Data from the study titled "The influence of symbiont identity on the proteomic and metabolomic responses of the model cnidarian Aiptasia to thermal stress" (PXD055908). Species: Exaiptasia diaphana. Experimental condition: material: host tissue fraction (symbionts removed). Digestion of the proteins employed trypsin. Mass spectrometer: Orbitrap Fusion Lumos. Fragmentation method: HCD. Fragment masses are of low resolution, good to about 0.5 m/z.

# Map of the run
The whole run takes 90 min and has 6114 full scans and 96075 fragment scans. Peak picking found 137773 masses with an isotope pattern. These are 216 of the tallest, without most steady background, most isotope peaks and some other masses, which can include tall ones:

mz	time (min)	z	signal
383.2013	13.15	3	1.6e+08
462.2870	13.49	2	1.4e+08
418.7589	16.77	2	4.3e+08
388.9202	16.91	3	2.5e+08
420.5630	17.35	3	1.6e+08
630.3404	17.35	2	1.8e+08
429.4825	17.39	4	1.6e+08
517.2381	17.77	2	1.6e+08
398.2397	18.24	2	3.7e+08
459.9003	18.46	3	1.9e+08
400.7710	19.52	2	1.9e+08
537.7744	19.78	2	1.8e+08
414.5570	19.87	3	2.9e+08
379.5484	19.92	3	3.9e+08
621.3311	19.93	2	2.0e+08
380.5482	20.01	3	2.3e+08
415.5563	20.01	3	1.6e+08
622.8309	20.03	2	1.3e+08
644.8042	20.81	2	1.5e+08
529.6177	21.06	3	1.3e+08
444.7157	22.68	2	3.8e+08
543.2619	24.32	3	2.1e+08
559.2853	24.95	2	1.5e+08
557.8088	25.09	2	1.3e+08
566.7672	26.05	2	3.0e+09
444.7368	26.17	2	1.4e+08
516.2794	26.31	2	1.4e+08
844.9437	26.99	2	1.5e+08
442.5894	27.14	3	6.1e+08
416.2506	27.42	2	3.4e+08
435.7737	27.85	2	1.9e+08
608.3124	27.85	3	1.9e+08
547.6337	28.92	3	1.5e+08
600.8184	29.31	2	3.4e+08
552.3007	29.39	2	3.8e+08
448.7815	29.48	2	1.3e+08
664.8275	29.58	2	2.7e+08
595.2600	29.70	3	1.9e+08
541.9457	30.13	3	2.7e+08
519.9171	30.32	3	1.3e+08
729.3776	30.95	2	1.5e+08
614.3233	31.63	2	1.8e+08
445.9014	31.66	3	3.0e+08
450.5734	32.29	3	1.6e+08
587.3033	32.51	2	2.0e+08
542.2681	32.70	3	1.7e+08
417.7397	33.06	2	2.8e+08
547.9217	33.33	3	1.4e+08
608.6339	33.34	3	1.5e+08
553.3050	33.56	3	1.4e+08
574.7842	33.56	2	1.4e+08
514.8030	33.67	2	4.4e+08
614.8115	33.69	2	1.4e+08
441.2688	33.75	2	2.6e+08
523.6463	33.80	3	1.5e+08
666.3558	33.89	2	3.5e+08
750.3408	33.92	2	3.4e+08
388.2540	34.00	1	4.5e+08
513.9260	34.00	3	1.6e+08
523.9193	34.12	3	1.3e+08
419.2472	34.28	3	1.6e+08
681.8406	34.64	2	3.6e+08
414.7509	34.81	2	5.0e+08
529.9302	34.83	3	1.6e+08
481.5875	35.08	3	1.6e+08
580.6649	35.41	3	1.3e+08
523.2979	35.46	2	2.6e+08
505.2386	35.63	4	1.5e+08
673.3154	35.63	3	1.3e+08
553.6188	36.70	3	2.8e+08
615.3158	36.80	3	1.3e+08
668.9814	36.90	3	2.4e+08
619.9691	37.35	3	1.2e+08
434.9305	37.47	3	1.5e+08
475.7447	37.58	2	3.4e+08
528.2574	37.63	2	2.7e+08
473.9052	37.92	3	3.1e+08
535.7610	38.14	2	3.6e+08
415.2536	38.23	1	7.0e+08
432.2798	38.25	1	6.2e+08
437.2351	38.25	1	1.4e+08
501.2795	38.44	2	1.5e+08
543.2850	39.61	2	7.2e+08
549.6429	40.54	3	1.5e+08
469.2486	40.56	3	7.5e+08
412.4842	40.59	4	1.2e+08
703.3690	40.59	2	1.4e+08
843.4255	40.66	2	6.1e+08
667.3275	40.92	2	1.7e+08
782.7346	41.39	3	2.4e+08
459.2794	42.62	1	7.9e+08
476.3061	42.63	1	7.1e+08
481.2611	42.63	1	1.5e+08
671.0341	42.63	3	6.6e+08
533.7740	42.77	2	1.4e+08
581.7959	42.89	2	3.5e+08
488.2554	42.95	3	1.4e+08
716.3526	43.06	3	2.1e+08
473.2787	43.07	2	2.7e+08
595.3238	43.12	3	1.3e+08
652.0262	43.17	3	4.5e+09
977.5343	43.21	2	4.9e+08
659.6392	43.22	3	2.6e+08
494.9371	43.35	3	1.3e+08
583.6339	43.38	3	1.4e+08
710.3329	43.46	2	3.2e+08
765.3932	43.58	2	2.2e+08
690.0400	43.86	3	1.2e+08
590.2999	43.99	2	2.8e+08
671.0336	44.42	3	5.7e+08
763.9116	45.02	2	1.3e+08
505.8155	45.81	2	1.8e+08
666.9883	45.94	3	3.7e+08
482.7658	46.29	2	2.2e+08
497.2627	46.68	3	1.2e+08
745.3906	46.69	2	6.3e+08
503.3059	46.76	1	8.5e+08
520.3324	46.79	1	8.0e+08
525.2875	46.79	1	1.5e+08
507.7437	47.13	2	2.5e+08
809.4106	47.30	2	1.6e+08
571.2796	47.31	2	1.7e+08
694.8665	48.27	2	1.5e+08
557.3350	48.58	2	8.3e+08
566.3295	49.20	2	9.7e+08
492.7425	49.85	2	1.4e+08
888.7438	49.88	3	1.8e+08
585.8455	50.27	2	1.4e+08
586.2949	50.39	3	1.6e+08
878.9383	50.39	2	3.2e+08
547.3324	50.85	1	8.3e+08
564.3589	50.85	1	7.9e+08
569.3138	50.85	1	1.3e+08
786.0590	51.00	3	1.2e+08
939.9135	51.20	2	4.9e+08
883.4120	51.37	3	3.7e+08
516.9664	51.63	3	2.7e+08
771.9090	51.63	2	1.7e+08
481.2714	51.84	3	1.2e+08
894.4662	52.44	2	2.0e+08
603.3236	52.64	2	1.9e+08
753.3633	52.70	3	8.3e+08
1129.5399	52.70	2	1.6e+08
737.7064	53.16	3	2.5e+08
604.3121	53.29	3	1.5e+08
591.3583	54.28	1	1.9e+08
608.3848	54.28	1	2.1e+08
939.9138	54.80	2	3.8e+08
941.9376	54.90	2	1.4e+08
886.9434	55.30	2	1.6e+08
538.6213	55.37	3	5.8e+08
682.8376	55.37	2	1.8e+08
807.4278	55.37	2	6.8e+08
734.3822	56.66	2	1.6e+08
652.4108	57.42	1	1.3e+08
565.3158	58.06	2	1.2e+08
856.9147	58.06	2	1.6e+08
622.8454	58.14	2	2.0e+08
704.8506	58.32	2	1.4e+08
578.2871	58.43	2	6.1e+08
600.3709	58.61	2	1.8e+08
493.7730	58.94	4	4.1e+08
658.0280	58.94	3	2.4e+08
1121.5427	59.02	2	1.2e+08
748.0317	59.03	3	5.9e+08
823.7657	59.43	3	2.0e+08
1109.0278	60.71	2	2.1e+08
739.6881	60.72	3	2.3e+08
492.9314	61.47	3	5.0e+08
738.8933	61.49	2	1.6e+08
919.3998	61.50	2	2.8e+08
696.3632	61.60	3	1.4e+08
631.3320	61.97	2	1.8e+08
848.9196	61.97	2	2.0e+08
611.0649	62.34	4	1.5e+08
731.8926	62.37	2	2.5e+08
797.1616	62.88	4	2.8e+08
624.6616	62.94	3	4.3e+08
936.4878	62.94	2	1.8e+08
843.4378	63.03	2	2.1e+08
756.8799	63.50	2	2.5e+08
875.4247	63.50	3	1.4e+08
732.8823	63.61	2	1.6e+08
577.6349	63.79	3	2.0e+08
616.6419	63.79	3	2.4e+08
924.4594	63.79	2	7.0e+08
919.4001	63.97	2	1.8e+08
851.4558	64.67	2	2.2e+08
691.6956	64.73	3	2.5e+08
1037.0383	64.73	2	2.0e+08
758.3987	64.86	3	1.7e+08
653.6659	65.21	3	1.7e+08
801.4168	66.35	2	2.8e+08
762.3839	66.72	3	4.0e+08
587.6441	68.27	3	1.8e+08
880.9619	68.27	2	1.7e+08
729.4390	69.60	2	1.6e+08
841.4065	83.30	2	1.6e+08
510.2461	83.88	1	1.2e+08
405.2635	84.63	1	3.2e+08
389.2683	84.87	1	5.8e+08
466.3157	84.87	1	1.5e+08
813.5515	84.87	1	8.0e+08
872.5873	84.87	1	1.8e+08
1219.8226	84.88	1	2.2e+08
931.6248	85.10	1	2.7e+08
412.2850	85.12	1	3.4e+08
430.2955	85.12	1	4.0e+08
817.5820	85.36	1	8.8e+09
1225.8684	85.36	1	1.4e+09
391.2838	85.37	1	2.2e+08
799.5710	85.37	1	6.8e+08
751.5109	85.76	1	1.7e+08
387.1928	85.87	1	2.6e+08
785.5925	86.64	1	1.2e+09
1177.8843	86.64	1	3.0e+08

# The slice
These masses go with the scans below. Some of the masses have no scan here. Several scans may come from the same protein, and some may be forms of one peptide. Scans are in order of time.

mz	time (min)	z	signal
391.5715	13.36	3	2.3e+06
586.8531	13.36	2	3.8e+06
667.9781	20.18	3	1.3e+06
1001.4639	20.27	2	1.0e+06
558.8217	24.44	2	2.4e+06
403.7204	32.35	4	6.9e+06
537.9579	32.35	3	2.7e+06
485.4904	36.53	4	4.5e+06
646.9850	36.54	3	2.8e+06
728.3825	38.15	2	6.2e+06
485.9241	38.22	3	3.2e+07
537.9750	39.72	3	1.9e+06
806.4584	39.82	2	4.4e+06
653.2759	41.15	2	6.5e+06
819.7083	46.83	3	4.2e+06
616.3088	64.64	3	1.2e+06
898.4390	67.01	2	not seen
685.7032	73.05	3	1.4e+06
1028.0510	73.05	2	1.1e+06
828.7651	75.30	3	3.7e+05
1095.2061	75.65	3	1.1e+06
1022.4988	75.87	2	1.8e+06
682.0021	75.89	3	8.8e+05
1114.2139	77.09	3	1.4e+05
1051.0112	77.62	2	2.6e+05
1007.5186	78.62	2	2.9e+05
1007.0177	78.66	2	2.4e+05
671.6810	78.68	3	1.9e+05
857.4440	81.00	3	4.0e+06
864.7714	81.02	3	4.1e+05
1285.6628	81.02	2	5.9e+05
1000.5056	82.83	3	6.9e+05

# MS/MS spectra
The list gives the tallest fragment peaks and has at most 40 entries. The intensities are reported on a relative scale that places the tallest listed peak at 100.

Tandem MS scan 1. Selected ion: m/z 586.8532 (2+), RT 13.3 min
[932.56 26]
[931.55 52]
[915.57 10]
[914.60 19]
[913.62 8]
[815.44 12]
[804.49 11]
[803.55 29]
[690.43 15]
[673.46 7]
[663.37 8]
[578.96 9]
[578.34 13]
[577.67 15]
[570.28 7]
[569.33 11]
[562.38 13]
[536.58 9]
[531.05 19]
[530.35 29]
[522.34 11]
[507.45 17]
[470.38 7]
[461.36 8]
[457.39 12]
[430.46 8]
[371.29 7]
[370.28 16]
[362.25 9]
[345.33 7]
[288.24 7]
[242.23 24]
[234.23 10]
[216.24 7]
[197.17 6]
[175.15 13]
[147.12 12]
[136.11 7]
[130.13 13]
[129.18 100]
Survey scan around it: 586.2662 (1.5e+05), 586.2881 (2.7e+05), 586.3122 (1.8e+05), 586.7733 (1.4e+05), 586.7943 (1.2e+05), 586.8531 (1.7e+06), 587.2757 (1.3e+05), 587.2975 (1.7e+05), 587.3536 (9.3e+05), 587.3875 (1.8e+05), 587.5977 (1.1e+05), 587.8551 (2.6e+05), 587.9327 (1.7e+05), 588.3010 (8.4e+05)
Sequence: LKQLQTVQSK, 0.99
From: Uncharacterized protein (A0A913X1R2)
Ions assigned:
* 129.18 = y1-18
* 147.12 = y1
* 216.24 = y2-18
* 234.23 = y2
* 242.23 = b2
* 345.33 = y3-17
* 362.25 = y3
* 370.28 = b3
* 457.39 = y8-18^2
* 461.36 = y4
* 470.38 = b8^2
* 530.35 = y9^2
* 562.38 = y5
* 673.46 = y6-17
* 690.43 = y6
* 803.55 = y7
* 804.49 = y7 13C
* 913.62 = y8-18
* 914.60 = y8-17
* 915.57 = y8-17 13C
* 931.55 = y8
* 932.56 = y8 13C

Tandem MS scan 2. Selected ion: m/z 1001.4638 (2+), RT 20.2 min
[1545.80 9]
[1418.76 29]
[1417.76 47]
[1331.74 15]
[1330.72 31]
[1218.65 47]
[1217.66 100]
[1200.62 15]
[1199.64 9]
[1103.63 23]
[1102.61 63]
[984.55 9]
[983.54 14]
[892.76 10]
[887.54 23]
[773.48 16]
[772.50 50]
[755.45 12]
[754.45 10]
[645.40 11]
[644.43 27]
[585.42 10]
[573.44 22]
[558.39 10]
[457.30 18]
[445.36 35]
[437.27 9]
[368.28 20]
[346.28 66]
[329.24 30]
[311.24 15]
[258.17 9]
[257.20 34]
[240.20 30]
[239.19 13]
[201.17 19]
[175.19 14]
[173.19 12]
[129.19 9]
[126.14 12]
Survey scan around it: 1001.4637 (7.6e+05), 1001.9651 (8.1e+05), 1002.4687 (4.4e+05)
Sequence: AEQQQSIDTNDQAQVGNR, 0.99
From: Uncharacterized protein (A0A913X1R2)
Ions assigned:
* 173.19 = a2
* 175.19 = y1
* 201.17 = b2
* 311.24 = b3-18
* 329.24 = b3
* 346.28 = y3
* 445.36 = y4
* 457.30 = b4
* 573.44 = y5
* 585.42 = b5
* 644.43 = y6
* 645.40 = y6 13C
* 754.45 = y7-18
* 755.45 = y7-17
* 772.50 = y7
* 887.54 = y8
* 983.54 = b9-18 or y9-18
* 1102.61 = y10
* 1103.63 = y10 13C
* 1199.64 = y11-18
* 1200.62 = y11-17
* 1217.66 = y11
* 1218.65 = y11 13C
* 1330.72 = y12
* 1331.74 = y12 13C
* 1417.76 = y13
* 1418.76 = y13 13C
* 1545.80 = y14

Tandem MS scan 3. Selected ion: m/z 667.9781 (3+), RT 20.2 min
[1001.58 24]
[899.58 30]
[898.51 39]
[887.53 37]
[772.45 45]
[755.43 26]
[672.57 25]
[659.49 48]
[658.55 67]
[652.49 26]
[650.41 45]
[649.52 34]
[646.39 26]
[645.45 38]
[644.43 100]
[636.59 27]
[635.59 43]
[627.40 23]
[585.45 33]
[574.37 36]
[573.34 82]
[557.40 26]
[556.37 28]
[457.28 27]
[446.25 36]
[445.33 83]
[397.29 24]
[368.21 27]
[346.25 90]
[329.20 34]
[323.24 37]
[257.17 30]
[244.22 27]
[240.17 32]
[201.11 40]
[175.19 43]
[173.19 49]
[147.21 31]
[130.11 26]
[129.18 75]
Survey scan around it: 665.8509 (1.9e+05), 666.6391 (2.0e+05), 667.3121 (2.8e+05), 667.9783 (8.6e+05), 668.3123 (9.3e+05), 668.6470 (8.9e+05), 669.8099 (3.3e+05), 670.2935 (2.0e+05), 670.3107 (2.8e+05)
The same neutral mass as scan 2, at another charge and at about the same time. The peaks in common include that scan's b5, y1, y3, y4, y5, y6, y7 and y8.
Sequence: AEQQQSIDTNDQAQVGNR, 0.99
From: Uncharacterized protein (A0A913X1R2)
Ions assigned:
* 173.19 = a2
* 175.19 = y1
* 201.11 = b2
* 329.20 = b3
* 346.25 = y3
* 445.33 = y4
* 457.28 = b4
* 556.37 = y5-17
* 573.34 = y5
* 574.37 = y5 13C
* 585.45 = b5
* 627.40 = y6-17
* 644.43 = y6
* 645.45 = y6 13C
* 755.43 = y7-17
* 772.45 = y7
* 887.53 = y8
* 1001.58 = y9 or b9

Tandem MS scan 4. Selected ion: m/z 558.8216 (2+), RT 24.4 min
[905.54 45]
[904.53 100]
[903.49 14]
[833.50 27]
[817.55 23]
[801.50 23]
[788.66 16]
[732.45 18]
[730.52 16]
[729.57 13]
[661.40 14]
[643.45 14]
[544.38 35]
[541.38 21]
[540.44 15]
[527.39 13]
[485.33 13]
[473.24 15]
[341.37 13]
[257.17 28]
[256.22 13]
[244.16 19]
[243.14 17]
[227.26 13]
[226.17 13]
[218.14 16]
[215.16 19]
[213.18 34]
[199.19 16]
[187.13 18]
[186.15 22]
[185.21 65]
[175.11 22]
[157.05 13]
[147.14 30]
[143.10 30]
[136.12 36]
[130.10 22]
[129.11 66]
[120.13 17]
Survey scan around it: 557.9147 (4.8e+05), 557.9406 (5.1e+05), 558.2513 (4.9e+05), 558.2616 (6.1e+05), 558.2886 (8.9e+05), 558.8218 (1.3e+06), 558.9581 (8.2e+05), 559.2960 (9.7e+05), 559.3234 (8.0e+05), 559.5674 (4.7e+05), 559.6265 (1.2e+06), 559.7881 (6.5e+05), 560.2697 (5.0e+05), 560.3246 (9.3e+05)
Sequence: LVSSSVAIANR, 0.99
From: 3'(2'),5'-bisphosphate nucleotidase 1 (A0A913XPN5)
Ions assigned:
* 175.11 = y1
* 185.21 = a2
* 213.18 = b2
* 473.24 = y4
* 544.38 = y5
* 643.45 = y6
* 730.52 = y7
* 817.55 = y8
* 904.53 = y9
* 905.54 = y9 13C

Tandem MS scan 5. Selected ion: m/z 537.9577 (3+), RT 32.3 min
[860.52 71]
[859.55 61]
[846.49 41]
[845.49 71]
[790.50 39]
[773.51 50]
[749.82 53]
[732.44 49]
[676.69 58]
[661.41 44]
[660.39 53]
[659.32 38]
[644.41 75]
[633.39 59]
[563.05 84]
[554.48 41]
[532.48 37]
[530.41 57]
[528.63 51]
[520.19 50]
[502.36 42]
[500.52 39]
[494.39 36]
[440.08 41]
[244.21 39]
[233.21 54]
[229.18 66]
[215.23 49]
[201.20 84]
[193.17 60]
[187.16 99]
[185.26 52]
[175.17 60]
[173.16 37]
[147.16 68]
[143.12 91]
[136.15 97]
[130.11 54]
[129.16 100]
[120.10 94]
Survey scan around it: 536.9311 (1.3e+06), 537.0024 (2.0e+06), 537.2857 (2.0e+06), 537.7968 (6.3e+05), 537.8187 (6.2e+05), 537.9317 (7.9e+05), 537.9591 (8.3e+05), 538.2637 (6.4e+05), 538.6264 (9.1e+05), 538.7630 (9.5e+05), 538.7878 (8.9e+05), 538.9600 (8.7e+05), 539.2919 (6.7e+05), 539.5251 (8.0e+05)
Sequence: LFNLHDVNEGVAKR, 0.99
From: Uncharacterized protein (A0A913X1R2)
Ions assigned:
* 120.10 = immonium F
* 175.17 = y1
* 233.21 = a2
* 494.39 = y9^2
* 500.52 = y13^3
* 530.41 = y5
* 563.05 = y10^2
* 659.32 = y6
* 676.69 = y12^2
* 749.82 = y13^2
* 773.51 = y7

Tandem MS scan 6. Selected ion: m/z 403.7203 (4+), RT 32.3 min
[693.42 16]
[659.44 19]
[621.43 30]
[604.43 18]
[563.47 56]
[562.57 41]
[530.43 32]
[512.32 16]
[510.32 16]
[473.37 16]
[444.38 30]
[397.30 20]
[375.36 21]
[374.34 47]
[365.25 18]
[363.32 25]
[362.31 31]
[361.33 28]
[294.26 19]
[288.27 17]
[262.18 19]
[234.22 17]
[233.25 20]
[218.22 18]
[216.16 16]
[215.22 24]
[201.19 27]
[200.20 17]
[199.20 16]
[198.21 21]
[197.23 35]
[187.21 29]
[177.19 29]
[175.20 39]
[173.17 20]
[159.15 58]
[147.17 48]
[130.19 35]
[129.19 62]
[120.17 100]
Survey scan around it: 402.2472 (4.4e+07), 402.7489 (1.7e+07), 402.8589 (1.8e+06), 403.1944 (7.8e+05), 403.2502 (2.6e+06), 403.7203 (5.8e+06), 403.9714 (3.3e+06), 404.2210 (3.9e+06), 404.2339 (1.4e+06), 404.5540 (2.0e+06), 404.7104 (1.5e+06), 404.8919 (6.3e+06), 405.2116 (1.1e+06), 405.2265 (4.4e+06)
The same neutral mass as scan 5, at another charge and at about the same time. Recurring here: scan 5's y1, y5 and y6.
Sequence: LFNLHDVNEGVAKR, 0.99
From: Uncharacterized protein (A0A913X1R2)
Ions assigned:
* 120.17 = immonium F
* 175.20 = y1
* 233.25 = a2
* 374.34 = y3
* 473.37 = y4
* 512.32 = y5-18
* 530.43 = y5
* 659.44 = y6

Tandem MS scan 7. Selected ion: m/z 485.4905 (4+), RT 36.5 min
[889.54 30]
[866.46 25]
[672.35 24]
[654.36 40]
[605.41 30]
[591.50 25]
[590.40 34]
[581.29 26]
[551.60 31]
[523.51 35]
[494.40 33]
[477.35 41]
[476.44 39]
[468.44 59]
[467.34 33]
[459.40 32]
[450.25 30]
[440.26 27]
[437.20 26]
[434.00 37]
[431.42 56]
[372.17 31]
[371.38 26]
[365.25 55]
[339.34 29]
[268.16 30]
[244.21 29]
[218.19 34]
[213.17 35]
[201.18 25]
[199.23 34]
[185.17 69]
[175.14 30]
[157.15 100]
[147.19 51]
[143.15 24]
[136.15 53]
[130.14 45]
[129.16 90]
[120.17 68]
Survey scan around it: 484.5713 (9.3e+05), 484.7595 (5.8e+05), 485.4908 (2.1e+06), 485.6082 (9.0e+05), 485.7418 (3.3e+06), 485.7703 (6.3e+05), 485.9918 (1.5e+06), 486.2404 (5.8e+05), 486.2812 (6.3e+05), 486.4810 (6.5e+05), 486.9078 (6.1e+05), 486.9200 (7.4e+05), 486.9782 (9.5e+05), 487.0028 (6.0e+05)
Sequence: AILAHKEFYPDC[Carbamidomethyl]EFAK, 0.90
From: Uncharacterized protein (A0A913X1R2)
Ions assigned:
* 120.17 = immonium F
* 129.16 = y1-18
* 136.15 = immonium Y
* 147.19 = y1
* 157.15 = a2
* 185.17 = b2
* 201.18 = y2-17
* 218.19 = y2
* 365.25 = y3
* 494.40 = y4
* 654.36 = y5
* 866.46 = y7

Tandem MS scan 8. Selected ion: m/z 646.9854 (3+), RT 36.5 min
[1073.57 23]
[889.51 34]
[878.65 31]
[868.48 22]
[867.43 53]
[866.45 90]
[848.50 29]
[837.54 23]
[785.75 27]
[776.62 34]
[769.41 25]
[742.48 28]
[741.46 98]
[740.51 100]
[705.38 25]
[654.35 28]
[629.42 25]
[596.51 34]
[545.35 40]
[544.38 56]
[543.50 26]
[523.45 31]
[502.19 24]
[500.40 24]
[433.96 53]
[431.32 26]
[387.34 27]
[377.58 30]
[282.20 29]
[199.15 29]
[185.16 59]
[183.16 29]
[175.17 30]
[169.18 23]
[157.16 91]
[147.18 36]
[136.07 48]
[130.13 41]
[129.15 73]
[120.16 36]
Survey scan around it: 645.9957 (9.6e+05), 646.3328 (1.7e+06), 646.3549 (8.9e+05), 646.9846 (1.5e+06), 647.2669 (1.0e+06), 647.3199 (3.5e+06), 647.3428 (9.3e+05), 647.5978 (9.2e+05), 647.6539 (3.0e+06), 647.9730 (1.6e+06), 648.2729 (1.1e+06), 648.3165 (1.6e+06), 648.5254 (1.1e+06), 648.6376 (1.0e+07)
The same neutral mass as scan 7, in a different charge state and at about the same time. Recurring here: scan 7's b2, y1, y5 and y7.
Sequence: AILAHKEFYPDC[Carbamidomethyl]EFAK, 0.90
From: Uncharacterized protein (A0A913X1R2)
Ions assigned:
* 120.16 = immonium F
* 129.15 = y1-18
* 136.07 = immonium Y
* 147.18 = y1
* 157.16 = a2
* 183.16 = y3^2
* 185.16 = b2
* 433.96 = y7^2
* 654.35 = y5
* 769.41 = y6
* 785.75 = y12^2
* 848.50 = y7-18
* 866.45 = y7
* 867.43 = y7 13C
* 1073.57 = b9

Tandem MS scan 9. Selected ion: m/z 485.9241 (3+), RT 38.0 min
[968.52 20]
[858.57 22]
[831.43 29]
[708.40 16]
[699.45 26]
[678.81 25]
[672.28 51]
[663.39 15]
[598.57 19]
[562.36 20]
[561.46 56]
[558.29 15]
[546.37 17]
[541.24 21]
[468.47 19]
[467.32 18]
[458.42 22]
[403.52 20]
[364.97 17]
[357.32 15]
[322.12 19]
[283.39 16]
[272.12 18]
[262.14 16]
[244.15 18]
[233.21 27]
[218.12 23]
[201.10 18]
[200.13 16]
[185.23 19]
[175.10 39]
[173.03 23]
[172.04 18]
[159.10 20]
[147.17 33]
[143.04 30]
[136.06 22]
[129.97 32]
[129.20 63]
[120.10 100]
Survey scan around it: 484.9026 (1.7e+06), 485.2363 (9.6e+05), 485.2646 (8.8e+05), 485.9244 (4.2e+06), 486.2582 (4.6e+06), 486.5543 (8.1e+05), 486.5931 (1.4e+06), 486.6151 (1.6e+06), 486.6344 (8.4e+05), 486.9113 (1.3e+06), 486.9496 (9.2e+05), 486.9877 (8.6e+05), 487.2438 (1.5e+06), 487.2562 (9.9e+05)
Sequence: LFNLHDVNEGVAK, 0.99
From: Uncharacterized protein (A0A913X1R2)
Ions assigned:
* 120.10 = immonium F
* 129.20 = y1-18
* 147.17 = y1
* 159.10 = y3^2
* 200.13 = y2-18
* 201.10 = y2-17
* 218.12 = y2
* 233.21 = a2
* 357.32 = y4-17 or b3-18
* 468.47 = b8-18^2
* 541.24 = y10^2
* 561.46 = b10-18^2
* 598.57 = y11^2
* 672.28 = y12^2
* 831.43 = y8
* 968.52 = y9

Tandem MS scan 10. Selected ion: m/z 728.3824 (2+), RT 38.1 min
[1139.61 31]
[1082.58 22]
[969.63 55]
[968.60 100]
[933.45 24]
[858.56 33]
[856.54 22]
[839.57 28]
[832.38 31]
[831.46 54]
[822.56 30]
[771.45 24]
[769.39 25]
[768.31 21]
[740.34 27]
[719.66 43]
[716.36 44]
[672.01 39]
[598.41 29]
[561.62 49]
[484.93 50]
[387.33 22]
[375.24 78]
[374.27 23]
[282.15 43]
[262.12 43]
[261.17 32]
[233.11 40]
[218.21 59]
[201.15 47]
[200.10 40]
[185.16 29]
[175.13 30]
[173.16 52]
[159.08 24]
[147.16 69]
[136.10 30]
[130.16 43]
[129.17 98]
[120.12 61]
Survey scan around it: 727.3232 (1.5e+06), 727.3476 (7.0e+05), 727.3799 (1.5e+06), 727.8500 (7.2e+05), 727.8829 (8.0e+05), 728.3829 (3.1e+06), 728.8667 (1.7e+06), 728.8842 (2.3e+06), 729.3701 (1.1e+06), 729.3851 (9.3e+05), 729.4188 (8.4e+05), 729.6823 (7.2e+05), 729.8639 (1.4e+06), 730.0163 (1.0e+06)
The same neutral mass as scan 9, at another charge and at about the same time. Shared peaks include scan 9's y1, y2, y8, y9, y11^2 and y12^2.
Sequence: LFNLHDVNEGVAK, 0.99
From: Uncharacterized protein (A0A913X1R2)
Ions assigned:
* 120.12 = immonium F
* 129.17 = y1-18
* 147.16 = y1
* 200.10 = y2-18
* 218.21 = y2
* 233.11 = a2
* 261.17 = b2
* 374.27 = y4
* 375.24 = b3
* 484.93 = y9^2
* 598.41 = y11^2
* 672.01 = y12^2
* 716.36 = y7
* 719.66 = precursor-18^2
* 740.34 = b6
* 822.56 = b7-17
* 831.46 = y8
* 832.38 = y8 13C
* 839.57 = b7
* 968.60 = y9
* 969.63 = y9 13C
* 1082.58 = b9
* 1139.61 = b10

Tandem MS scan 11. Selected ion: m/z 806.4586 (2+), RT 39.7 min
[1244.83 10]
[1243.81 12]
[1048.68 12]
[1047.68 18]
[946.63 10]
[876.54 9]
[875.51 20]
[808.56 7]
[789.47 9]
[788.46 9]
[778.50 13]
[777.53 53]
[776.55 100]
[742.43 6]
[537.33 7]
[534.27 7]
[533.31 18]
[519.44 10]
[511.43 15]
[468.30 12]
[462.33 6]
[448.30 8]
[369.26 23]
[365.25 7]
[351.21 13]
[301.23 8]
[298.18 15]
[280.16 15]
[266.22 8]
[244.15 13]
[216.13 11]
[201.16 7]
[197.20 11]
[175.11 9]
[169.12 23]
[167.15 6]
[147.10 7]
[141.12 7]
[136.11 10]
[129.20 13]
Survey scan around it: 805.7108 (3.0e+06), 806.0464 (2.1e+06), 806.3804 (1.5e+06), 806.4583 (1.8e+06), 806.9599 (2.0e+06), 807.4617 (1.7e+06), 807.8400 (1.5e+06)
Sequence: EAPAPVTAVPPAPVAPK, 0.99
From: Uncharacterized protein (A0A913X1R2)
Ions assigned:
* 129.20 = y1-18
* 147.10 = y1
* 201.16 = b2
* 244.15 = y2
* 280.16 = b3-18
* 298.18 = b3
* 351.21 = b4-18
* 369.26 = b4
* 448.30 = b5-18
* 511.43 = y5
* 537.33 = a6
* 742.43 = y16^2
* 776.55 = y8
* 777.53 = y8 13C
* 808.56 = a9
* 875.51 = y9
* 876.54 = y9 13C
* 946.63 = y10
* 1047.68 = y11
* 1048.68 = y11 13C
* 1243.81 = y13
* 1244.83 = y13 13C

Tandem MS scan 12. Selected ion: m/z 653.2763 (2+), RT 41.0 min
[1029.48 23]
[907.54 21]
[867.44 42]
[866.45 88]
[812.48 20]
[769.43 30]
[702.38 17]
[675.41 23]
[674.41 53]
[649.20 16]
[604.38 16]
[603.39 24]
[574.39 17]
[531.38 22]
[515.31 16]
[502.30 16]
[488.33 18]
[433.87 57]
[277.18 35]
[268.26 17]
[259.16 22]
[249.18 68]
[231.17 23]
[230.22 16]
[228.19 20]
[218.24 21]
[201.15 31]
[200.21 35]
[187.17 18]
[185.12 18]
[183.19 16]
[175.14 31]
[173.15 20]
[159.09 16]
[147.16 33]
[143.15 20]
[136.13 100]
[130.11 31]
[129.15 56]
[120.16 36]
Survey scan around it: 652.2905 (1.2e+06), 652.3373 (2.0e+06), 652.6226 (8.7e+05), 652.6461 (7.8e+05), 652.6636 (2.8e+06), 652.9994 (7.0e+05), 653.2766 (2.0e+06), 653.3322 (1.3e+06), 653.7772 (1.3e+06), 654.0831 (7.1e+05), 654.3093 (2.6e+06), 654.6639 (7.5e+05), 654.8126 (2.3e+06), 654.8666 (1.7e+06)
Compared with scan 7, this peptide measures about 633.39 Da lighter. The peaks in common include that scan's y1, y2 and y7.
Sequence: EFYPDC[Carbamidomethyl]EFAK, 0.99
From: Uncharacterized protein (A0A913X1R2)
Ions assigned:
* 120.16 = immonium F
* 129.15 = y1-18
* 136.13 = immonium Y
* 147.16 = y1
* 200.21 = y2-18
* 218.24 = y2
* 249.18 = a2
* 259.16 = b2-18
* 277.18 = b2
* 433.87 = y7^2
* 515.31 = y8^2
* 769.43 = y6
* 812.48 = b6
* 866.45 = y7
* 867.44 = y7 13C
* 1029.48 = y8

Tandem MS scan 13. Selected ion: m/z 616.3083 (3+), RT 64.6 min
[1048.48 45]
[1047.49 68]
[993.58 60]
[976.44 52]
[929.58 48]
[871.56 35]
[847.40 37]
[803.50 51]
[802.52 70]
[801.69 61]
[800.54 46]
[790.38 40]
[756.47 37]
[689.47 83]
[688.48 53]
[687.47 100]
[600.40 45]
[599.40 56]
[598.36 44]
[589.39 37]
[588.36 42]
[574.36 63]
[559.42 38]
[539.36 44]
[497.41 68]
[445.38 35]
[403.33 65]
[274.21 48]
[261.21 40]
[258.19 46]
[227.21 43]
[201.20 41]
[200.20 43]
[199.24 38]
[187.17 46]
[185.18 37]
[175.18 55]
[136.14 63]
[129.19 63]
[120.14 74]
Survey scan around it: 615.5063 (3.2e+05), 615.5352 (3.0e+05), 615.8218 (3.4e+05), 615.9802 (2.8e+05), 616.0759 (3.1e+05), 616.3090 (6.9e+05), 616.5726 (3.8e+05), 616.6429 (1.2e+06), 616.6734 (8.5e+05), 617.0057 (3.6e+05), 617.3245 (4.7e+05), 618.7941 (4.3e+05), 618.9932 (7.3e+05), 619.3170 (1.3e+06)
Sequence: RWDTC[Carbamidomethyl]AGEAILEAIGGK, 0.99
From: 3'(2'),5'-bisphosphate nucleotidase 1 (A0A913XPN5)
Ions assigned:
* 129.19 = a1 or y1-18
* 261.21 = y3
* 445.38 = y5
* 559.42 = b4
* 574.36 = y6
* 687.47 = y7
* 688.48 = y7 13C
* 790.38 = b6
* 800.54 = y8
* 847.40 = b7
* 871.56 = y9
* 976.44 = b8
* 1047.49 = b9
* 1048.48 = b9 13C

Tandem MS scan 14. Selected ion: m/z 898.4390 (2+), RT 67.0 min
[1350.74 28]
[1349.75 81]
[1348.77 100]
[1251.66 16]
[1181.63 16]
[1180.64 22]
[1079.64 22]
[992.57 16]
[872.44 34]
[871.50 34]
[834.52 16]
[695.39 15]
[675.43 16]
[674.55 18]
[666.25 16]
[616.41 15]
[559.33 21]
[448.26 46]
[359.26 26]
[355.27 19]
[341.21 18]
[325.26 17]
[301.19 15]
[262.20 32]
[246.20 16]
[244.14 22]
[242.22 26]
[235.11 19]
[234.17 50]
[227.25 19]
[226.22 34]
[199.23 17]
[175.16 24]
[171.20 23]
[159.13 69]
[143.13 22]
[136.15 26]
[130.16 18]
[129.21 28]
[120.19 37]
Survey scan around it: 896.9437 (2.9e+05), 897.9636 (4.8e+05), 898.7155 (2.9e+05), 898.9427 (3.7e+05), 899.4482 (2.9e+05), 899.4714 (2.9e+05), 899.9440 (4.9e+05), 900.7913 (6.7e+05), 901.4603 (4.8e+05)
Sequence: NFWPATSSANVFDLAR, 0.99
From: Uncharacterized protein (A0A913X1R2)
Ions assigned:
* 120.19 = immonium F
* 159.13 = immonium W
* 175.16 = y1
* 234.17 = a2
* 244.14 = b2-18
* 246.20 = y2
* 262.20 = b2
* 341.21 = y3-18
* 359.26 = y3
* 448.26 = b3
* 616.41 = b5
* 834.52 = y7
* 992.57 = y9
* 1079.64 = y10
* 1180.64 = y11
* 1181.63 = y11 13C
* 1251.66 = y12
* 1348.77 = y13
* 1349.75 = y13 13C

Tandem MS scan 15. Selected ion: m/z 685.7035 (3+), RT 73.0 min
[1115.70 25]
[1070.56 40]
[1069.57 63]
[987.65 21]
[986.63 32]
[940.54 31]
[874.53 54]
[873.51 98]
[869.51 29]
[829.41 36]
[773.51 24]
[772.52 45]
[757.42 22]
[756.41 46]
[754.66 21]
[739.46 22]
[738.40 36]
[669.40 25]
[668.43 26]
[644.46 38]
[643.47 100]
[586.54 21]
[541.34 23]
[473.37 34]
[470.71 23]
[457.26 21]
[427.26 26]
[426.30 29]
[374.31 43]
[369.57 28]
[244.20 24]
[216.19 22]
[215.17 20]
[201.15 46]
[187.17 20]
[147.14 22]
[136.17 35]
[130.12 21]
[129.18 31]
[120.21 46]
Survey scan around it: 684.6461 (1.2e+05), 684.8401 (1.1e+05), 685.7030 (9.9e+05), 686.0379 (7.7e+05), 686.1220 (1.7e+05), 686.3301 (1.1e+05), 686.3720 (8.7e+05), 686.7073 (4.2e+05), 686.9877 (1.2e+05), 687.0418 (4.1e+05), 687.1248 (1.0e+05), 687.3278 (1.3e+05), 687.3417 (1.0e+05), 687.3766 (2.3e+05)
Sequence: PALSGDQSLAEITEGLVNLK, 0.99
From: Uncharacterized protein (A0A913X1R2)
Ions assigned:
* 129.18 = y1-18
* 147.14 = y1
* 374.31 = y3
* 426.30 = b5
* 470.71 = b10^2
* 473.37 = y4
* 541.34 = b6
* 586.54 = y5
* 643.47 = y6
* 644.46 = y6 13C
* 738.40 = b8-18
* 739.46 = b8-18 13C
* 756.41 = b8
* 757.42 = b8 13C
* 772.52 = y7
* 773.51 = y7 13C
* 869.51 = b9
* 873.51 = y8
* 874.53 = y8 13C
* 940.54 = b10
* 986.63 = y9
* 987.65 = y9 13C
* 1069.57 = b11
* 1070.56 = b11 13C
* 1115.70 = y10

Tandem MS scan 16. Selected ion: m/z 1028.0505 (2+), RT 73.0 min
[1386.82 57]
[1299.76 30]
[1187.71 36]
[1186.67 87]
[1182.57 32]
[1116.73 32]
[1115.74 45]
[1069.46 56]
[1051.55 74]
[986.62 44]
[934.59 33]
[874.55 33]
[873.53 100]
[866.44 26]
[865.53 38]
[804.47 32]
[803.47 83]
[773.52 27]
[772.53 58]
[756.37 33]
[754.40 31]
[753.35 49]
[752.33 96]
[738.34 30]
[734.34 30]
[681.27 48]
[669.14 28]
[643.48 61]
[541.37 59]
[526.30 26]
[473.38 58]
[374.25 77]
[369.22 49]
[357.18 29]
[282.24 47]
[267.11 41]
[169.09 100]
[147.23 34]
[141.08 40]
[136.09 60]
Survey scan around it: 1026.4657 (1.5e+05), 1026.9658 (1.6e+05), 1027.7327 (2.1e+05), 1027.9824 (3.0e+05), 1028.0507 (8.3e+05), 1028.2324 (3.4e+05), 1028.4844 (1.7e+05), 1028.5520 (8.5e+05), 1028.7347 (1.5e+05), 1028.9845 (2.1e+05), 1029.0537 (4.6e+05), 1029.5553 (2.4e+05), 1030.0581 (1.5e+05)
The same neutral mass as scan 15, at another charge and at about the same time. Recurring here: that scan's y1, y3, y4, y6, y7, y8, y9 and y10.
Sequence: PALSGDQSLAEITEGLVNLK, 0.99
From: Uncharacterized protein (A0A913X1R2)
Ions assigned:
* 141.08 = a2
* 147.23 = y1
* 169.09 = b2
* 282.24 = b3
* 357.18 = y3-17
* 369.22 = b4
* 374.25 = y3
* 473.38 = y4
* 541.37 = b6
* 643.48 = y6
* 738.34 = b8-18
* 756.37 = b8
* 772.53 = y7
* 773.52 = y7 13C
* 873.53 = y8
* 874.55 = y8 13C
* 986.62 = y9
* 1051.55 = b11-18
* 1069.46 = b11
* 1115.74 = y10
* 1116.73 = y10 13C
* 1182.57 = b12
* 1186.67 = y11
* 1187.71 = y11 13C
* 1299.76 = y12
* 1386.82 = y13

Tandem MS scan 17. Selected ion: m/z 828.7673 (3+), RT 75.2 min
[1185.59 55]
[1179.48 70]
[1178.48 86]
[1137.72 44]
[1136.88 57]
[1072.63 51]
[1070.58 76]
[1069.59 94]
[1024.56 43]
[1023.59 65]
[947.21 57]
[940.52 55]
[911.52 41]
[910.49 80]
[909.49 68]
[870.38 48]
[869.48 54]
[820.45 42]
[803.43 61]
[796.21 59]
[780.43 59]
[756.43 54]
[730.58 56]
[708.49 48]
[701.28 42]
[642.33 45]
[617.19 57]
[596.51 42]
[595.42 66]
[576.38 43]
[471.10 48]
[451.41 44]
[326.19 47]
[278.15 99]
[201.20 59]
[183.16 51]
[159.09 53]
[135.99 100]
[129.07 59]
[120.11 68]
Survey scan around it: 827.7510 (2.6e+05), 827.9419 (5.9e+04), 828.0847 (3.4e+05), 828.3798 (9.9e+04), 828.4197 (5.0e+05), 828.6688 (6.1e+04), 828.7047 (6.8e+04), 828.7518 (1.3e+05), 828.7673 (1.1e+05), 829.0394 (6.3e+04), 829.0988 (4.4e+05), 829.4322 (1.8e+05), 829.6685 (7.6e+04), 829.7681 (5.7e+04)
Against scan 15, this peptide measures about 429.19 Da heavier. The peaks in common include that scan's b8, b9, b10 and b11. Shifted by that mass: scan 15's y1 to 576.38 (y5 here), y3 to 803.43 (y7 here), y6 to 1072.63 (y10 here).
Sequence: PALSGDQSLAEITEGLVNLKESNV, 0.90
From: Uncharacterized protein (A0A913X1R2)
Ions assigned:
* 576.38 = y5
* 642.33 = b13^2
* 708.49 = y13^2
* 756.43 = b8
* 803.43 = y7
* 869.48 = b9
* 940.52 = b10
* 1069.59 = b11
* 1070.58 = b11 13C
* 1072.63 = y10

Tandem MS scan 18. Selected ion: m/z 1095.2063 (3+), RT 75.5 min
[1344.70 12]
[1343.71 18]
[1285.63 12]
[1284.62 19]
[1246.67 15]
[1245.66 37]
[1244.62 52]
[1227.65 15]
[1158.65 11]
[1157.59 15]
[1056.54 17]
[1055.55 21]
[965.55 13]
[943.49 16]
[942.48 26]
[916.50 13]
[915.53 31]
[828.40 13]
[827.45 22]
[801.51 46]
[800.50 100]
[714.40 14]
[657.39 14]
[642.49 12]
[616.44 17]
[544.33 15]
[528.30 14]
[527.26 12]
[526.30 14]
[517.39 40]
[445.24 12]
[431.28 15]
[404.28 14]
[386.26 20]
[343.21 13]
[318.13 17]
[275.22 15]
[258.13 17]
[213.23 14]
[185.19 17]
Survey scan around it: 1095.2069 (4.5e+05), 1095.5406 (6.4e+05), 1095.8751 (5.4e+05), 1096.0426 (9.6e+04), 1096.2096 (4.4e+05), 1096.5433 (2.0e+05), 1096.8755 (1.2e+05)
Sequence: IVGEEEGLDINDLSDDLLVSNQDPSVLEQK, 0.99
From: 3'(2'),5'-bisphosphate nucleotidase 1 (A0A913XPN5)
Ions assigned:
* 185.19 = a2
* 213.23 = b2
* 258.13 = y2-17
* 275.22 = y2
* 386.26 = y3-18
* 404.28 = y3
* 517.39 = y4
* 528.30 = b5
* 616.44 = y5
* 657.39 = b6
* 714.40 = b7
* 800.50 = y7
* 801.51 = y7 13C
* 827.45 = b8
* 828.40 = b8 13C
* 915.53 = y8
* 916.50 = y8 13C
* 942.48 = b9
* 943.49 = b9 13C
* 1055.55 = b10
* 1056.54 = b10 13C
* 1157.59 = y10
* 1158.65 = y10 13C
* 1227.65 = y11-17
* 1244.62 = y11
* 1245.66 = y11 13C
* 1284.62 = b12
* 1343.71 = y12
* 1344.70 = y12 13C

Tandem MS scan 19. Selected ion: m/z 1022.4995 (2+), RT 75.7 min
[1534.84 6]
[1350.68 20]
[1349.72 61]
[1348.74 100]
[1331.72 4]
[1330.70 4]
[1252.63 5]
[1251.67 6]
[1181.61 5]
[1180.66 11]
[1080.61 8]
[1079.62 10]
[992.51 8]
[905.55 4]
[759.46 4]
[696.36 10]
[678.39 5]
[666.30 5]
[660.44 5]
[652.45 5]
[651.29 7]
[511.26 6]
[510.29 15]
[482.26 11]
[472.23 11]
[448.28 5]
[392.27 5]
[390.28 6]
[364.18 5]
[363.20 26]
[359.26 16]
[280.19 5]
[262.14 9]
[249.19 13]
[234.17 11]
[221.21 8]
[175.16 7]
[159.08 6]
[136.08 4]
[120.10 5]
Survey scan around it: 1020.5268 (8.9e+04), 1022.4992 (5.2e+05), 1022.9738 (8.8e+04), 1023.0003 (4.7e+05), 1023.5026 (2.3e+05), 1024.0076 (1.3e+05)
Against scan 14, this peptide measures about 248.12 Da heavier. The peaks in common include that scan's y1, y3, y9, y10, y11, y12 and y13. Shifted by that mass: that scan's b2 to 510.29 (b4 here), b3 to 696.36 (b5 here).
Sequence: TFNFWPATSSANVFDLAR, 0.99
From: Uncharacterized protein (A0A913X1R2)
Ions assigned:
* 120.10 = immonium F
* 159.08 = immonium W
* 175.16 = y1
* 221.21 = a2
* 249.19 = b2
* 359.26 = y3
* 363.20 = b3
* 364.18 = b3 13C
* 482.26 = a4
* 510.29 = b4
* 511.26 = b4 13C
* 678.39 = b5-18
* 696.36 = b5
* 905.55 = y8
* 992.51 = y9
* 1079.62 = y10
* 1080.61 = y10 13C
* 1180.66 = y11
* 1181.61 = y11 13C
* 1251.67 = y12
* 1252.63 = y12 13C
* 1330.70 = y13-18
* 1331.72 = y13-17
* 1348.74 = y13
* 1349.72 = y13 13C
* 1534.84 = y14

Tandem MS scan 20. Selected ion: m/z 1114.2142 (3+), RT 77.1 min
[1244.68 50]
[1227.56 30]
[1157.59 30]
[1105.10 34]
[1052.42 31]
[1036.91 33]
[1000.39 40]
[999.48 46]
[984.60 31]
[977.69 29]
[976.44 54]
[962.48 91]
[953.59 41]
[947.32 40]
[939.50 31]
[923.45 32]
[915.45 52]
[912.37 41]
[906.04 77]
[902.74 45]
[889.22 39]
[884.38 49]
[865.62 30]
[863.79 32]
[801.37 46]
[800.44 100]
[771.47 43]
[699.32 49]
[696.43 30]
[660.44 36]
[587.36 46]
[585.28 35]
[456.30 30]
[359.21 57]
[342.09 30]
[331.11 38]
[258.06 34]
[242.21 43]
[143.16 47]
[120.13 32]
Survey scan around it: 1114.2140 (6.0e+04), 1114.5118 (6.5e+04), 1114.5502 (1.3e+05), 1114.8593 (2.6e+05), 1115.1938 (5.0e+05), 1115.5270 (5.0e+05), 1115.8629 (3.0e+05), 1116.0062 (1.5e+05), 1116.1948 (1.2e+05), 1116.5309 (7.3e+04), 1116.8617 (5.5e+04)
Sequence: [Carbamidomethyl]-IVGEEEGLDINDLSDDLLVSNQDPSVLEQK, 0.40
From: 3'(2'),5'-bisphosphate nucleotidase 1 (A0A913XPN5), if the peptide is right
Ions assigned:
* 143.16 = a1
* 242.21 = a2
* 456.30 = b4
* 585.28 = b5
* 696.43 = b6-18
* 771.47 = b7 or b14^2
* 800.44 = y7
* 801.37 = y7 13C
* 884.38 = b8
* 915.45 = y8
* 999.48 = b9 or b18^2
* 1157.59 = y10
* 1227.56 = y11-17
* 1244.68 = y11

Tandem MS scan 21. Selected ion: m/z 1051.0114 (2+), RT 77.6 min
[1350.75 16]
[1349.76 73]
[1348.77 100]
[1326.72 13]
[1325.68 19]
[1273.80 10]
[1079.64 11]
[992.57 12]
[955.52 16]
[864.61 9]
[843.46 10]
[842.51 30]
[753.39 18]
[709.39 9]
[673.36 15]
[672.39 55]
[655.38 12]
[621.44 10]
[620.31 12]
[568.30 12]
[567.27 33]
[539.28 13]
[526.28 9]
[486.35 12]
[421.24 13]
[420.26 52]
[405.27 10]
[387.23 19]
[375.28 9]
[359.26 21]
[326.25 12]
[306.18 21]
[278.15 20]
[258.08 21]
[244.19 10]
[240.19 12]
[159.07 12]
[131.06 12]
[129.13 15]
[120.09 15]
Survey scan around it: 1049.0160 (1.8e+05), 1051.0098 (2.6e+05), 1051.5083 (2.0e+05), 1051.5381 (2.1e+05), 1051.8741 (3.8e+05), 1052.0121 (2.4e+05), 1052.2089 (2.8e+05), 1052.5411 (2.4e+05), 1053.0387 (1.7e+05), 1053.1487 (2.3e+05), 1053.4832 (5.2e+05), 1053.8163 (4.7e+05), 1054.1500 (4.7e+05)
Relative to scan 19, the neutral mass is about 57.02 Da heavier. Recurring here: that scan's y3, y9, y10 and y13. Shifted by that mass: scan 19's b2 to 306.18, b3 to 420.26, b4 to 567.27, b5 to 753.39.
Sequence: [Carbamidomethyl]-TFNFWPATSSANVFDLAR, 0.75
From: Uncharacterized protein (A0A913X1R2), if the peptide is right
Ions assigned:
* 120.09 = immonium F
* 131.06 = a1
* 278.15 = a2
* 306.18 = b2
* 359.26 = y3
* 420.26 = b3
* 421.24 = b3 13C
* 539.28 = a4
* 567.27 = b4
* 568.30 = b4 13C
* 753.39 = b5
* 992.57 = y9
* 1079.64 = y10
* 1348.77 = y13
* 1349.76 = y13 13C

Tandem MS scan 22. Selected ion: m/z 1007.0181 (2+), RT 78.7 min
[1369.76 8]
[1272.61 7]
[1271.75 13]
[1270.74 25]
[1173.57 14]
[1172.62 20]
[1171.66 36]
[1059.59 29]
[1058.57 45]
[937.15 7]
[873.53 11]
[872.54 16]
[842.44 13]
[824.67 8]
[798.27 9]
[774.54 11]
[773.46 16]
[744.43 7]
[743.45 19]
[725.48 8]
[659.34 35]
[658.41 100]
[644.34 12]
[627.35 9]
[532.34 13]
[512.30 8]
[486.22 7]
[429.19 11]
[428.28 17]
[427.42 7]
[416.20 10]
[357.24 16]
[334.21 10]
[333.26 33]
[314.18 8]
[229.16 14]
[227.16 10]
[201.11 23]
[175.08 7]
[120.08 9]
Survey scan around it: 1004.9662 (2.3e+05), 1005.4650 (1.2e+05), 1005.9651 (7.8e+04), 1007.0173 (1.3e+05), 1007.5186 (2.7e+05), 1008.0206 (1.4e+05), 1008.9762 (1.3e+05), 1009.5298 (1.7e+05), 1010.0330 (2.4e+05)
Sequence: DIQATDVVIWVDPLDGTR, 0.99
From: 3'(2'),5'-bisphosphate nucleotidase 1 (A0A913XPN5)
Ions assigned:
* 175.08 = y1
* 201.11 = a2
* 229.16 = b2
* 333.26 = y3
* 357.24 = b3
* 428.28 = b4
* 512.30 = b5-17
* 627.35 = b6-17
* 644.34 = b6
* 658.41 = y6
* 659.34 = y6 13C
* 725.48 = b7-18
* 743.45 = b7
* 744.43 = b7 13C
* 773.46 = y7
* 774.54 = y7 13C
* 842.44 = b8
* 872.54 = y8
* 873.53 = y8 13C
* 1058.57 = y9
* 1059.59 = y9 13C
* 1171.66 = y10
* 1172.62 = y10 13C
* 1270.74 = y11
* 1271.75 = y11 13C
* 1369.76 = y12

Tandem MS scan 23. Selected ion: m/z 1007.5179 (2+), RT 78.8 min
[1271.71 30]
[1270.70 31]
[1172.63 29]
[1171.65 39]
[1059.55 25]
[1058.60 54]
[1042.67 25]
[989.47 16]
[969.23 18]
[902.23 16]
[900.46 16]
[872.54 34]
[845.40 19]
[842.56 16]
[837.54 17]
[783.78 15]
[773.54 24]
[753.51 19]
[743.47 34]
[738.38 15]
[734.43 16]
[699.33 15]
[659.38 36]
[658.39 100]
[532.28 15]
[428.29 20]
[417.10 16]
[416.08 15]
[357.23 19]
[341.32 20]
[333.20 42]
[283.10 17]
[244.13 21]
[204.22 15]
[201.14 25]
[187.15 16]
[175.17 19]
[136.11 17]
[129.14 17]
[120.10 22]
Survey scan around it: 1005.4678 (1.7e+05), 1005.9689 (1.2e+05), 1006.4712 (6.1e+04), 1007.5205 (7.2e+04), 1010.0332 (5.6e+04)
Sequence: DIQATDVVIWVDPLDGTR selected as M+1, 0.99
From: 3'(2'),5'-bisphosphate nucleotidase 1 (A0A913XPN5)
Ions assigned:
* 175.17 = y1
* 201.14 = a2
* 333.20 = y3
* 357.23 = b3
* 428.29 = b4
* 658.39 = y6
* 659.38 = y6 13C
* 743.47 = b7
* 773.54 = y7
* 842.56 = b8
* 872.54 = y8
* 1058.60 = y9
* 1059.55 = y9 13C
* 1171.65 = y10
* 1172.63 = y10 13C
* 1270.70 = y11
* 1271.71 = y11 13C

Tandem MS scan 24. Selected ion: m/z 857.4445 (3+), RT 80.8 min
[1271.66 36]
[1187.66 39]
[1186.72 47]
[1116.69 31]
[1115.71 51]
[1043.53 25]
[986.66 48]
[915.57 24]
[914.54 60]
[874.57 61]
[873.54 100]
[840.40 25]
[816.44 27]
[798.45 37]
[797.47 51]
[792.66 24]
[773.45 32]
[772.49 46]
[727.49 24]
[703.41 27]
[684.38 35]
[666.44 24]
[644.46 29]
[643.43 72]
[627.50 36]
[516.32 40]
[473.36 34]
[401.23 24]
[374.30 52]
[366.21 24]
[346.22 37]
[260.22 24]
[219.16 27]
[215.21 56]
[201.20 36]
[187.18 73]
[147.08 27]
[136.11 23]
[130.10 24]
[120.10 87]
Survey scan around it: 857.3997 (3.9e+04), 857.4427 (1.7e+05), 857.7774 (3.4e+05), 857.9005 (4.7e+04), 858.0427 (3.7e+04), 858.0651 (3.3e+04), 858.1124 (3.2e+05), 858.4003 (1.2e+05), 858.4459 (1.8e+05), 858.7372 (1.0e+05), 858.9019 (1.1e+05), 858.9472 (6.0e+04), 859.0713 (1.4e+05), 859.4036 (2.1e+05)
Against scan 15, the neutral mass is about 515.22 Da heavier. Shared peaks include scan 15's y1, y3, y4, y6, y7, y8, y9 and y10. Shifted by that mass: scan 15's b8 to 1271.66 (b13 here).
Sequence: TLADDPALSGDQSLAEITEGLVNLK, 0.99
From: Uncharacterized protein (A0A913X1R2)
Ions assigned:
* 130.10 = y1-17
* 147.08 = y1
* 187.18 = a2
* 215.21 = b2
* 260.22 = y2
* 374.30 = y3
* 401.23 = b4
* 473.36 = y4
* 516.32 = b5
* 627.50 = b13-18^2
* 643.43 = y6
* 644.46 = y6 13C
* 666.44 = b7-18
* 684.38 = b7
* 772.49 = y7
* 797.47 = b8
* 840.40 = b17-18^2
* 873.54 = y8
* 874.57 = y8 13C
* 986.66 = y9
* 1115.71 = y10
* 1116.69 = y10 13C
* 1186.72 = y11
* 1187.66 = y11 13C
* 1271.66 = b13

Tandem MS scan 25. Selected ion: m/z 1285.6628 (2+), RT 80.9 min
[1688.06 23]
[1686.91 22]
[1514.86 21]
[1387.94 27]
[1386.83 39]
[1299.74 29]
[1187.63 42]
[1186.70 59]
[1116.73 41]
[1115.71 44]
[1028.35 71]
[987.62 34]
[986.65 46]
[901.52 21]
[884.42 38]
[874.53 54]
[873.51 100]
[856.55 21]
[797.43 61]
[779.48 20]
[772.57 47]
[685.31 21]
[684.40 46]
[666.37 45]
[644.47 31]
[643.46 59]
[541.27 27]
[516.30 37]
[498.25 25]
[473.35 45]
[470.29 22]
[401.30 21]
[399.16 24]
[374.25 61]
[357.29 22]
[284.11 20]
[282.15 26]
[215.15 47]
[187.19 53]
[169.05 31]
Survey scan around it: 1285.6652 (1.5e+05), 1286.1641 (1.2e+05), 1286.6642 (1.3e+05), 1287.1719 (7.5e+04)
The same neutral mass as scan 24, in a different charge state and at about the same time. Shared peaks include scan 24's y3, y4, y6, y7, y8, y9, y10 and y11.
Sequence: TLADDPALSGDQSLAEITEGLVNLK, 0.99
From: Uncharacterized protein (A0A913X1R2)
Ions assigned:
* 187.19 = a2
* 215.15 = b2
* 357.29 = y3-17
* 374.25 = y3
* 401.30 = b4
* 473.35 = y4
* 498.25 = b5-18
* 516.30 = b5
* 643.46 = y6
* 644.47 = y6 13C
* 666.37 = b7-18
* 684.40 = b7
* 685.31 = b7 13C
* 772.57 = y7
* 779.48 = b8-18
* 797.43 = b8
* 856.55 = y8-17 or a9
* 873.51 = y8
* 874.53 = y8 13C
* 884.42 = b9
* 986.65 = y9
* 987.62 = y9 13C
* 1028.35 = y20^2
* 1115.71 = y10
* 1186.70 = y11
* 1187.63 = y11 13C
* 1299.74 = y12
* 1386.83 = y13
* 1387.94 = y13 13C
* 1514.86 = y14
* 1686.91 = y16
* 1688.06 = y16 13C

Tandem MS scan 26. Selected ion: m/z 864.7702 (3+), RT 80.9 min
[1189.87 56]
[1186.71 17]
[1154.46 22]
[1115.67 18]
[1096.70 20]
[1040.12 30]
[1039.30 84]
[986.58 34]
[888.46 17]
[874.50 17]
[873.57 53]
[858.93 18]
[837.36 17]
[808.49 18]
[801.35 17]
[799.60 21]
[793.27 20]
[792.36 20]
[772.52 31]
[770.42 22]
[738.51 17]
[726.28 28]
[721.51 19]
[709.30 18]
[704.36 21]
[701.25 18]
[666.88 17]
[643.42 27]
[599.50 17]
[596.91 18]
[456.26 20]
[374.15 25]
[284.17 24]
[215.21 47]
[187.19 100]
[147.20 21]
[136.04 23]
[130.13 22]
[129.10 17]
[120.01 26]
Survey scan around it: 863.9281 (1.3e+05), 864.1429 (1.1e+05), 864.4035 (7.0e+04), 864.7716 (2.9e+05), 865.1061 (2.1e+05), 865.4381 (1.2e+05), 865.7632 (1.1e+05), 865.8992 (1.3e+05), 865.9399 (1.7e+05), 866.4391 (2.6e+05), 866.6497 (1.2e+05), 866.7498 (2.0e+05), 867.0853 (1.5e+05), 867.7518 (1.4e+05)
Relative to scan 24, this peptide measures about 21.98 Da heavier. Shared peaks include scan 24's y1, y3, y6, y7, y8, y9, y10 and y11.
Sequence: TLADDPALSGDQSLAEITEGLVNLK, carrying a sodium ion in place of a proton (+21.982 Da) at an undetermined site, 0.90
From: Uncharacterized protein (A0A913X1R2)
Ions assigned:
* 129.10 = y1-18
* 130.13 = y1-17
* 147.20 = y1
* 187.19 = a2
* 215.21 = b2
* 374.15 = y3
* 456.26 = y4-17
* 643.42 = y6
* 772.52 = y7
* 858.93 = precursor-18^3
* 873.57 = y8
* 874.50 = y8 13C
* 986.58 = y9
* 1039.30 = y20^2
* 1096.70 = y21^2
* 1115.67 = y10
* 1154.46 = y22^2
* 1186.71 = y11
* 1189.87 = y23^2

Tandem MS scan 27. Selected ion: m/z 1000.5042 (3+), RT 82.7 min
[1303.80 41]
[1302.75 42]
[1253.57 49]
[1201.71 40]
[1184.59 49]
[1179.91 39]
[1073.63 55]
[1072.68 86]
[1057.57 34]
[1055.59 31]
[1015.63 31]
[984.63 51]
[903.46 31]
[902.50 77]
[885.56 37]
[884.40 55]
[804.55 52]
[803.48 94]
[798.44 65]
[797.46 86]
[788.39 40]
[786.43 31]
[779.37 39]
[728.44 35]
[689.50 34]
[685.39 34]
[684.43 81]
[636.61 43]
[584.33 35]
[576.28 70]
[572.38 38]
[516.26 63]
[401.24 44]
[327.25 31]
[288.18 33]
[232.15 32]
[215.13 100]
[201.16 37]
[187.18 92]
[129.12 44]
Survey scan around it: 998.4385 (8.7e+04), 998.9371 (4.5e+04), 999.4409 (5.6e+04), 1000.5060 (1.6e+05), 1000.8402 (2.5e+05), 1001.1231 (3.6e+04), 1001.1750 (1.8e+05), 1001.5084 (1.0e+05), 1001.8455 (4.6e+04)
Compared with scan 24, the neutral mass is about 429.18 Da heavier. Recurring here: scan 24's b2, b4, b5, b7 and b8. Moved by the same mass: scan 24's y1 to 576.28 (y5 here), y2 to 689.50 (y6 here), y3 to 803.48 (y7 here), y4 to 902.50 (y8 here), y6 to 1072.68 (y10 here).
Sequence: TLADDPALSGDQSLAEITEGLVNLKESNV, 0.99
From: Uncharacterized protein (A0A913X1R2)
Ions assigned:
* 187.18 = a2
* 215.13 = b2
* 232.15 = y2
* 401.24 = b4
* 516.26 = b5
* 576.28 = y5
* 684.43 = b7
* 685.39 = b7 13C
* 689.50 = y6
* 728.44 = b15^2
* 797.46 = b8
* 803.48 = y7
* 804.55 = y7 13C
* 884.40 = b9
* 885.56 = b9 13C
* 902.50 = y8
* 903.46 = y8 13C
* 1015.63 = y9
* 1072.68 = y10
* 1073.63 = y10 13C
* 1184.59 = b12
* 1201.71 = y11
* 1253.57 = b13-18
* 1302.75 = y12
* 1303.80 = y12 13C

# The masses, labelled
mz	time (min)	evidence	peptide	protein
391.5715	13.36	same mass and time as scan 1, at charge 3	LKQLQTVQSK	Uncharacterized protein (A0A913X1R2)
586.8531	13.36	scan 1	LKQLQTVQSK	Uncharacterized protein (A0A913X1R2)
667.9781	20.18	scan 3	AEQQQSIDTNDQAQVGNR	Uncharacterized protein (A0A913X1R2)
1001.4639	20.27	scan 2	AEQQQSIDTNDQAQVGNR	Uncharacterized protein (A0A913X1R2)
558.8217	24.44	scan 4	LVSSSVAIANR	3'(2'),5'-bisphosphate nucleotidase 1 (A0A913XPN5)
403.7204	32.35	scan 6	LFNLHDVNEGVAKR	Uncharacterized protein (A0A913X1R2)
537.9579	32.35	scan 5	LFNLHDVNEGVAKR	Uncharacterized protein (A0A913X1R2)
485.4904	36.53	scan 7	AILAHKEFYPDC[Carbamidomethyl]EFAK	Uncharacterized protein (A0A913X1R2)
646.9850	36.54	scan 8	AILAHKEFYPDC[Carbamidomethyl]EFAK	Uncharacterized protein (A0A913X1R2)
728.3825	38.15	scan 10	LFNLHDVNEGVAK	Uncharacterized protein (A0A913X1R2)
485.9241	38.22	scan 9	LFNLHDVNEGVAK	Uncharacterized protein (A0A913X1R2)
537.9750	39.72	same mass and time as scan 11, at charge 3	EAPAPVTAVPPAPVAPK	Uncharacterized protein (A0A913X1R2)
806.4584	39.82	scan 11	EAPAPVTAVPPAPVAPK	Uncharacterized protein (A0A913X1R2)
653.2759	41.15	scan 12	EFYPDC[Carbamidomethyl]EFAK	Uncharacterized protein (A0A913X1R2)
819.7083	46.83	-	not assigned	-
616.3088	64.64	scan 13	RWDTC[Carbamidomethyl]AGEAILEAIGGK	3'(2'),5'-bisphosphate nucleotidase 1 (A0A913XPN5)
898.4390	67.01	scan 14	NFWPATSSANVFDLAR	Uncharacterized protein (A0A913X1R2)
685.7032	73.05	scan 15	PALSGDQSLAEITEGLVNLK	Uncharacterized protein (A0A913X1R2)
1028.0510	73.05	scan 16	PALSGDQSLAEITEGLVNLK	Uncharacterized protein (A0A913X1R2)
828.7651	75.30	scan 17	PALSGDQSLAEITEGLVNLKESNV	Uncharacterized protein (A0A913X1R2)
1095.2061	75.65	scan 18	IVGEEEGLDINDLSDDLLVSNQDPSVLEQK	3'(2'),5'-bisphosphate nucleotidase 1 (A0A913XPN5)
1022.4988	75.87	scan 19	TFNFWPATSSANVFDLAR	Uncharacterized protein (A0A913X1R2)
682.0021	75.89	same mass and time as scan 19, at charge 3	TFNFWPATSSANVFDLAR	Uncharacterized protein (A0A913X1R2)
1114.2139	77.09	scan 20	[Carbamidomethyl]-IVGEEEGLDINDLSDDLLVSNQDPSVLEQK (only a guess)	3'(2'),5'-bisphosphate nucleotidase 1 (A0A913XPN5), if the peptide is right
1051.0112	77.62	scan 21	[Carbamidomethyl]-TFNFWPATSSANVFDLAR (uncertain)	Uncharacterized protein (A0A913X1R2), if the peptide is right
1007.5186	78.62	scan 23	DIQATDVVIWVDPLDGTR selected as M+1	3'(2'),5'-bisphosphate nucleotidase 1 (A0A913XPN5)
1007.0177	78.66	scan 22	DIQATDVVIWVDPLDGTR	3'(2'),5'-bisphosphate nucleotidase 1 (A0A913XPN5)
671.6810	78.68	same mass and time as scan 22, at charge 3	DIQATDVVIWVDPLDGTR	3'(2'),5'-bisphosphate nucleotidase 1 (A0A913XPN5)
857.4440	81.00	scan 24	TLADDPALSGDQSLAEITEGLVNLK	Uncharacterized protein (A0A913X1R2)
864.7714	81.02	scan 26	TLADDPALSGDQSLAEITEGLVNLK, carrying a sodium ion in place of a proton (+21.982 Da) at an undetermined site	Uncharacterized protein (A0A913X1R2)
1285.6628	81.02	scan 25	TLADDPALSGDQSLAEITEGLVNLK	Uncharacterized protein (A0A913X1R2)
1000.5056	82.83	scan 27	TLADDPALSGDQSLAEITEGLVNLKESNV	Uncharacterized protein (A0A913X1R2)

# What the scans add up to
- Scans 1, 2, 3, 5, 6, 7, 8, 9, 10, 11, 12, 14, 15, 16, 17, 19, 24, 25, 26 and 27: 13 peptides of Uncharacterized protein (A0A913X1R2). These scans cover residues 114-148, 151-168, 198-213, 225-248 and 290-318 of its 318 residues. Scan 21 may belong here too.
- Scans 4, 13, 18, 22 and 23: 4 peptides of 3'(2'),5'-bisphosphate nucleotidase 1 (A0A913XPN5). These scans cover residues 11-21, 75-104, 111-128 and 254-270 of its 319 residues. Scan 20 may belong here too.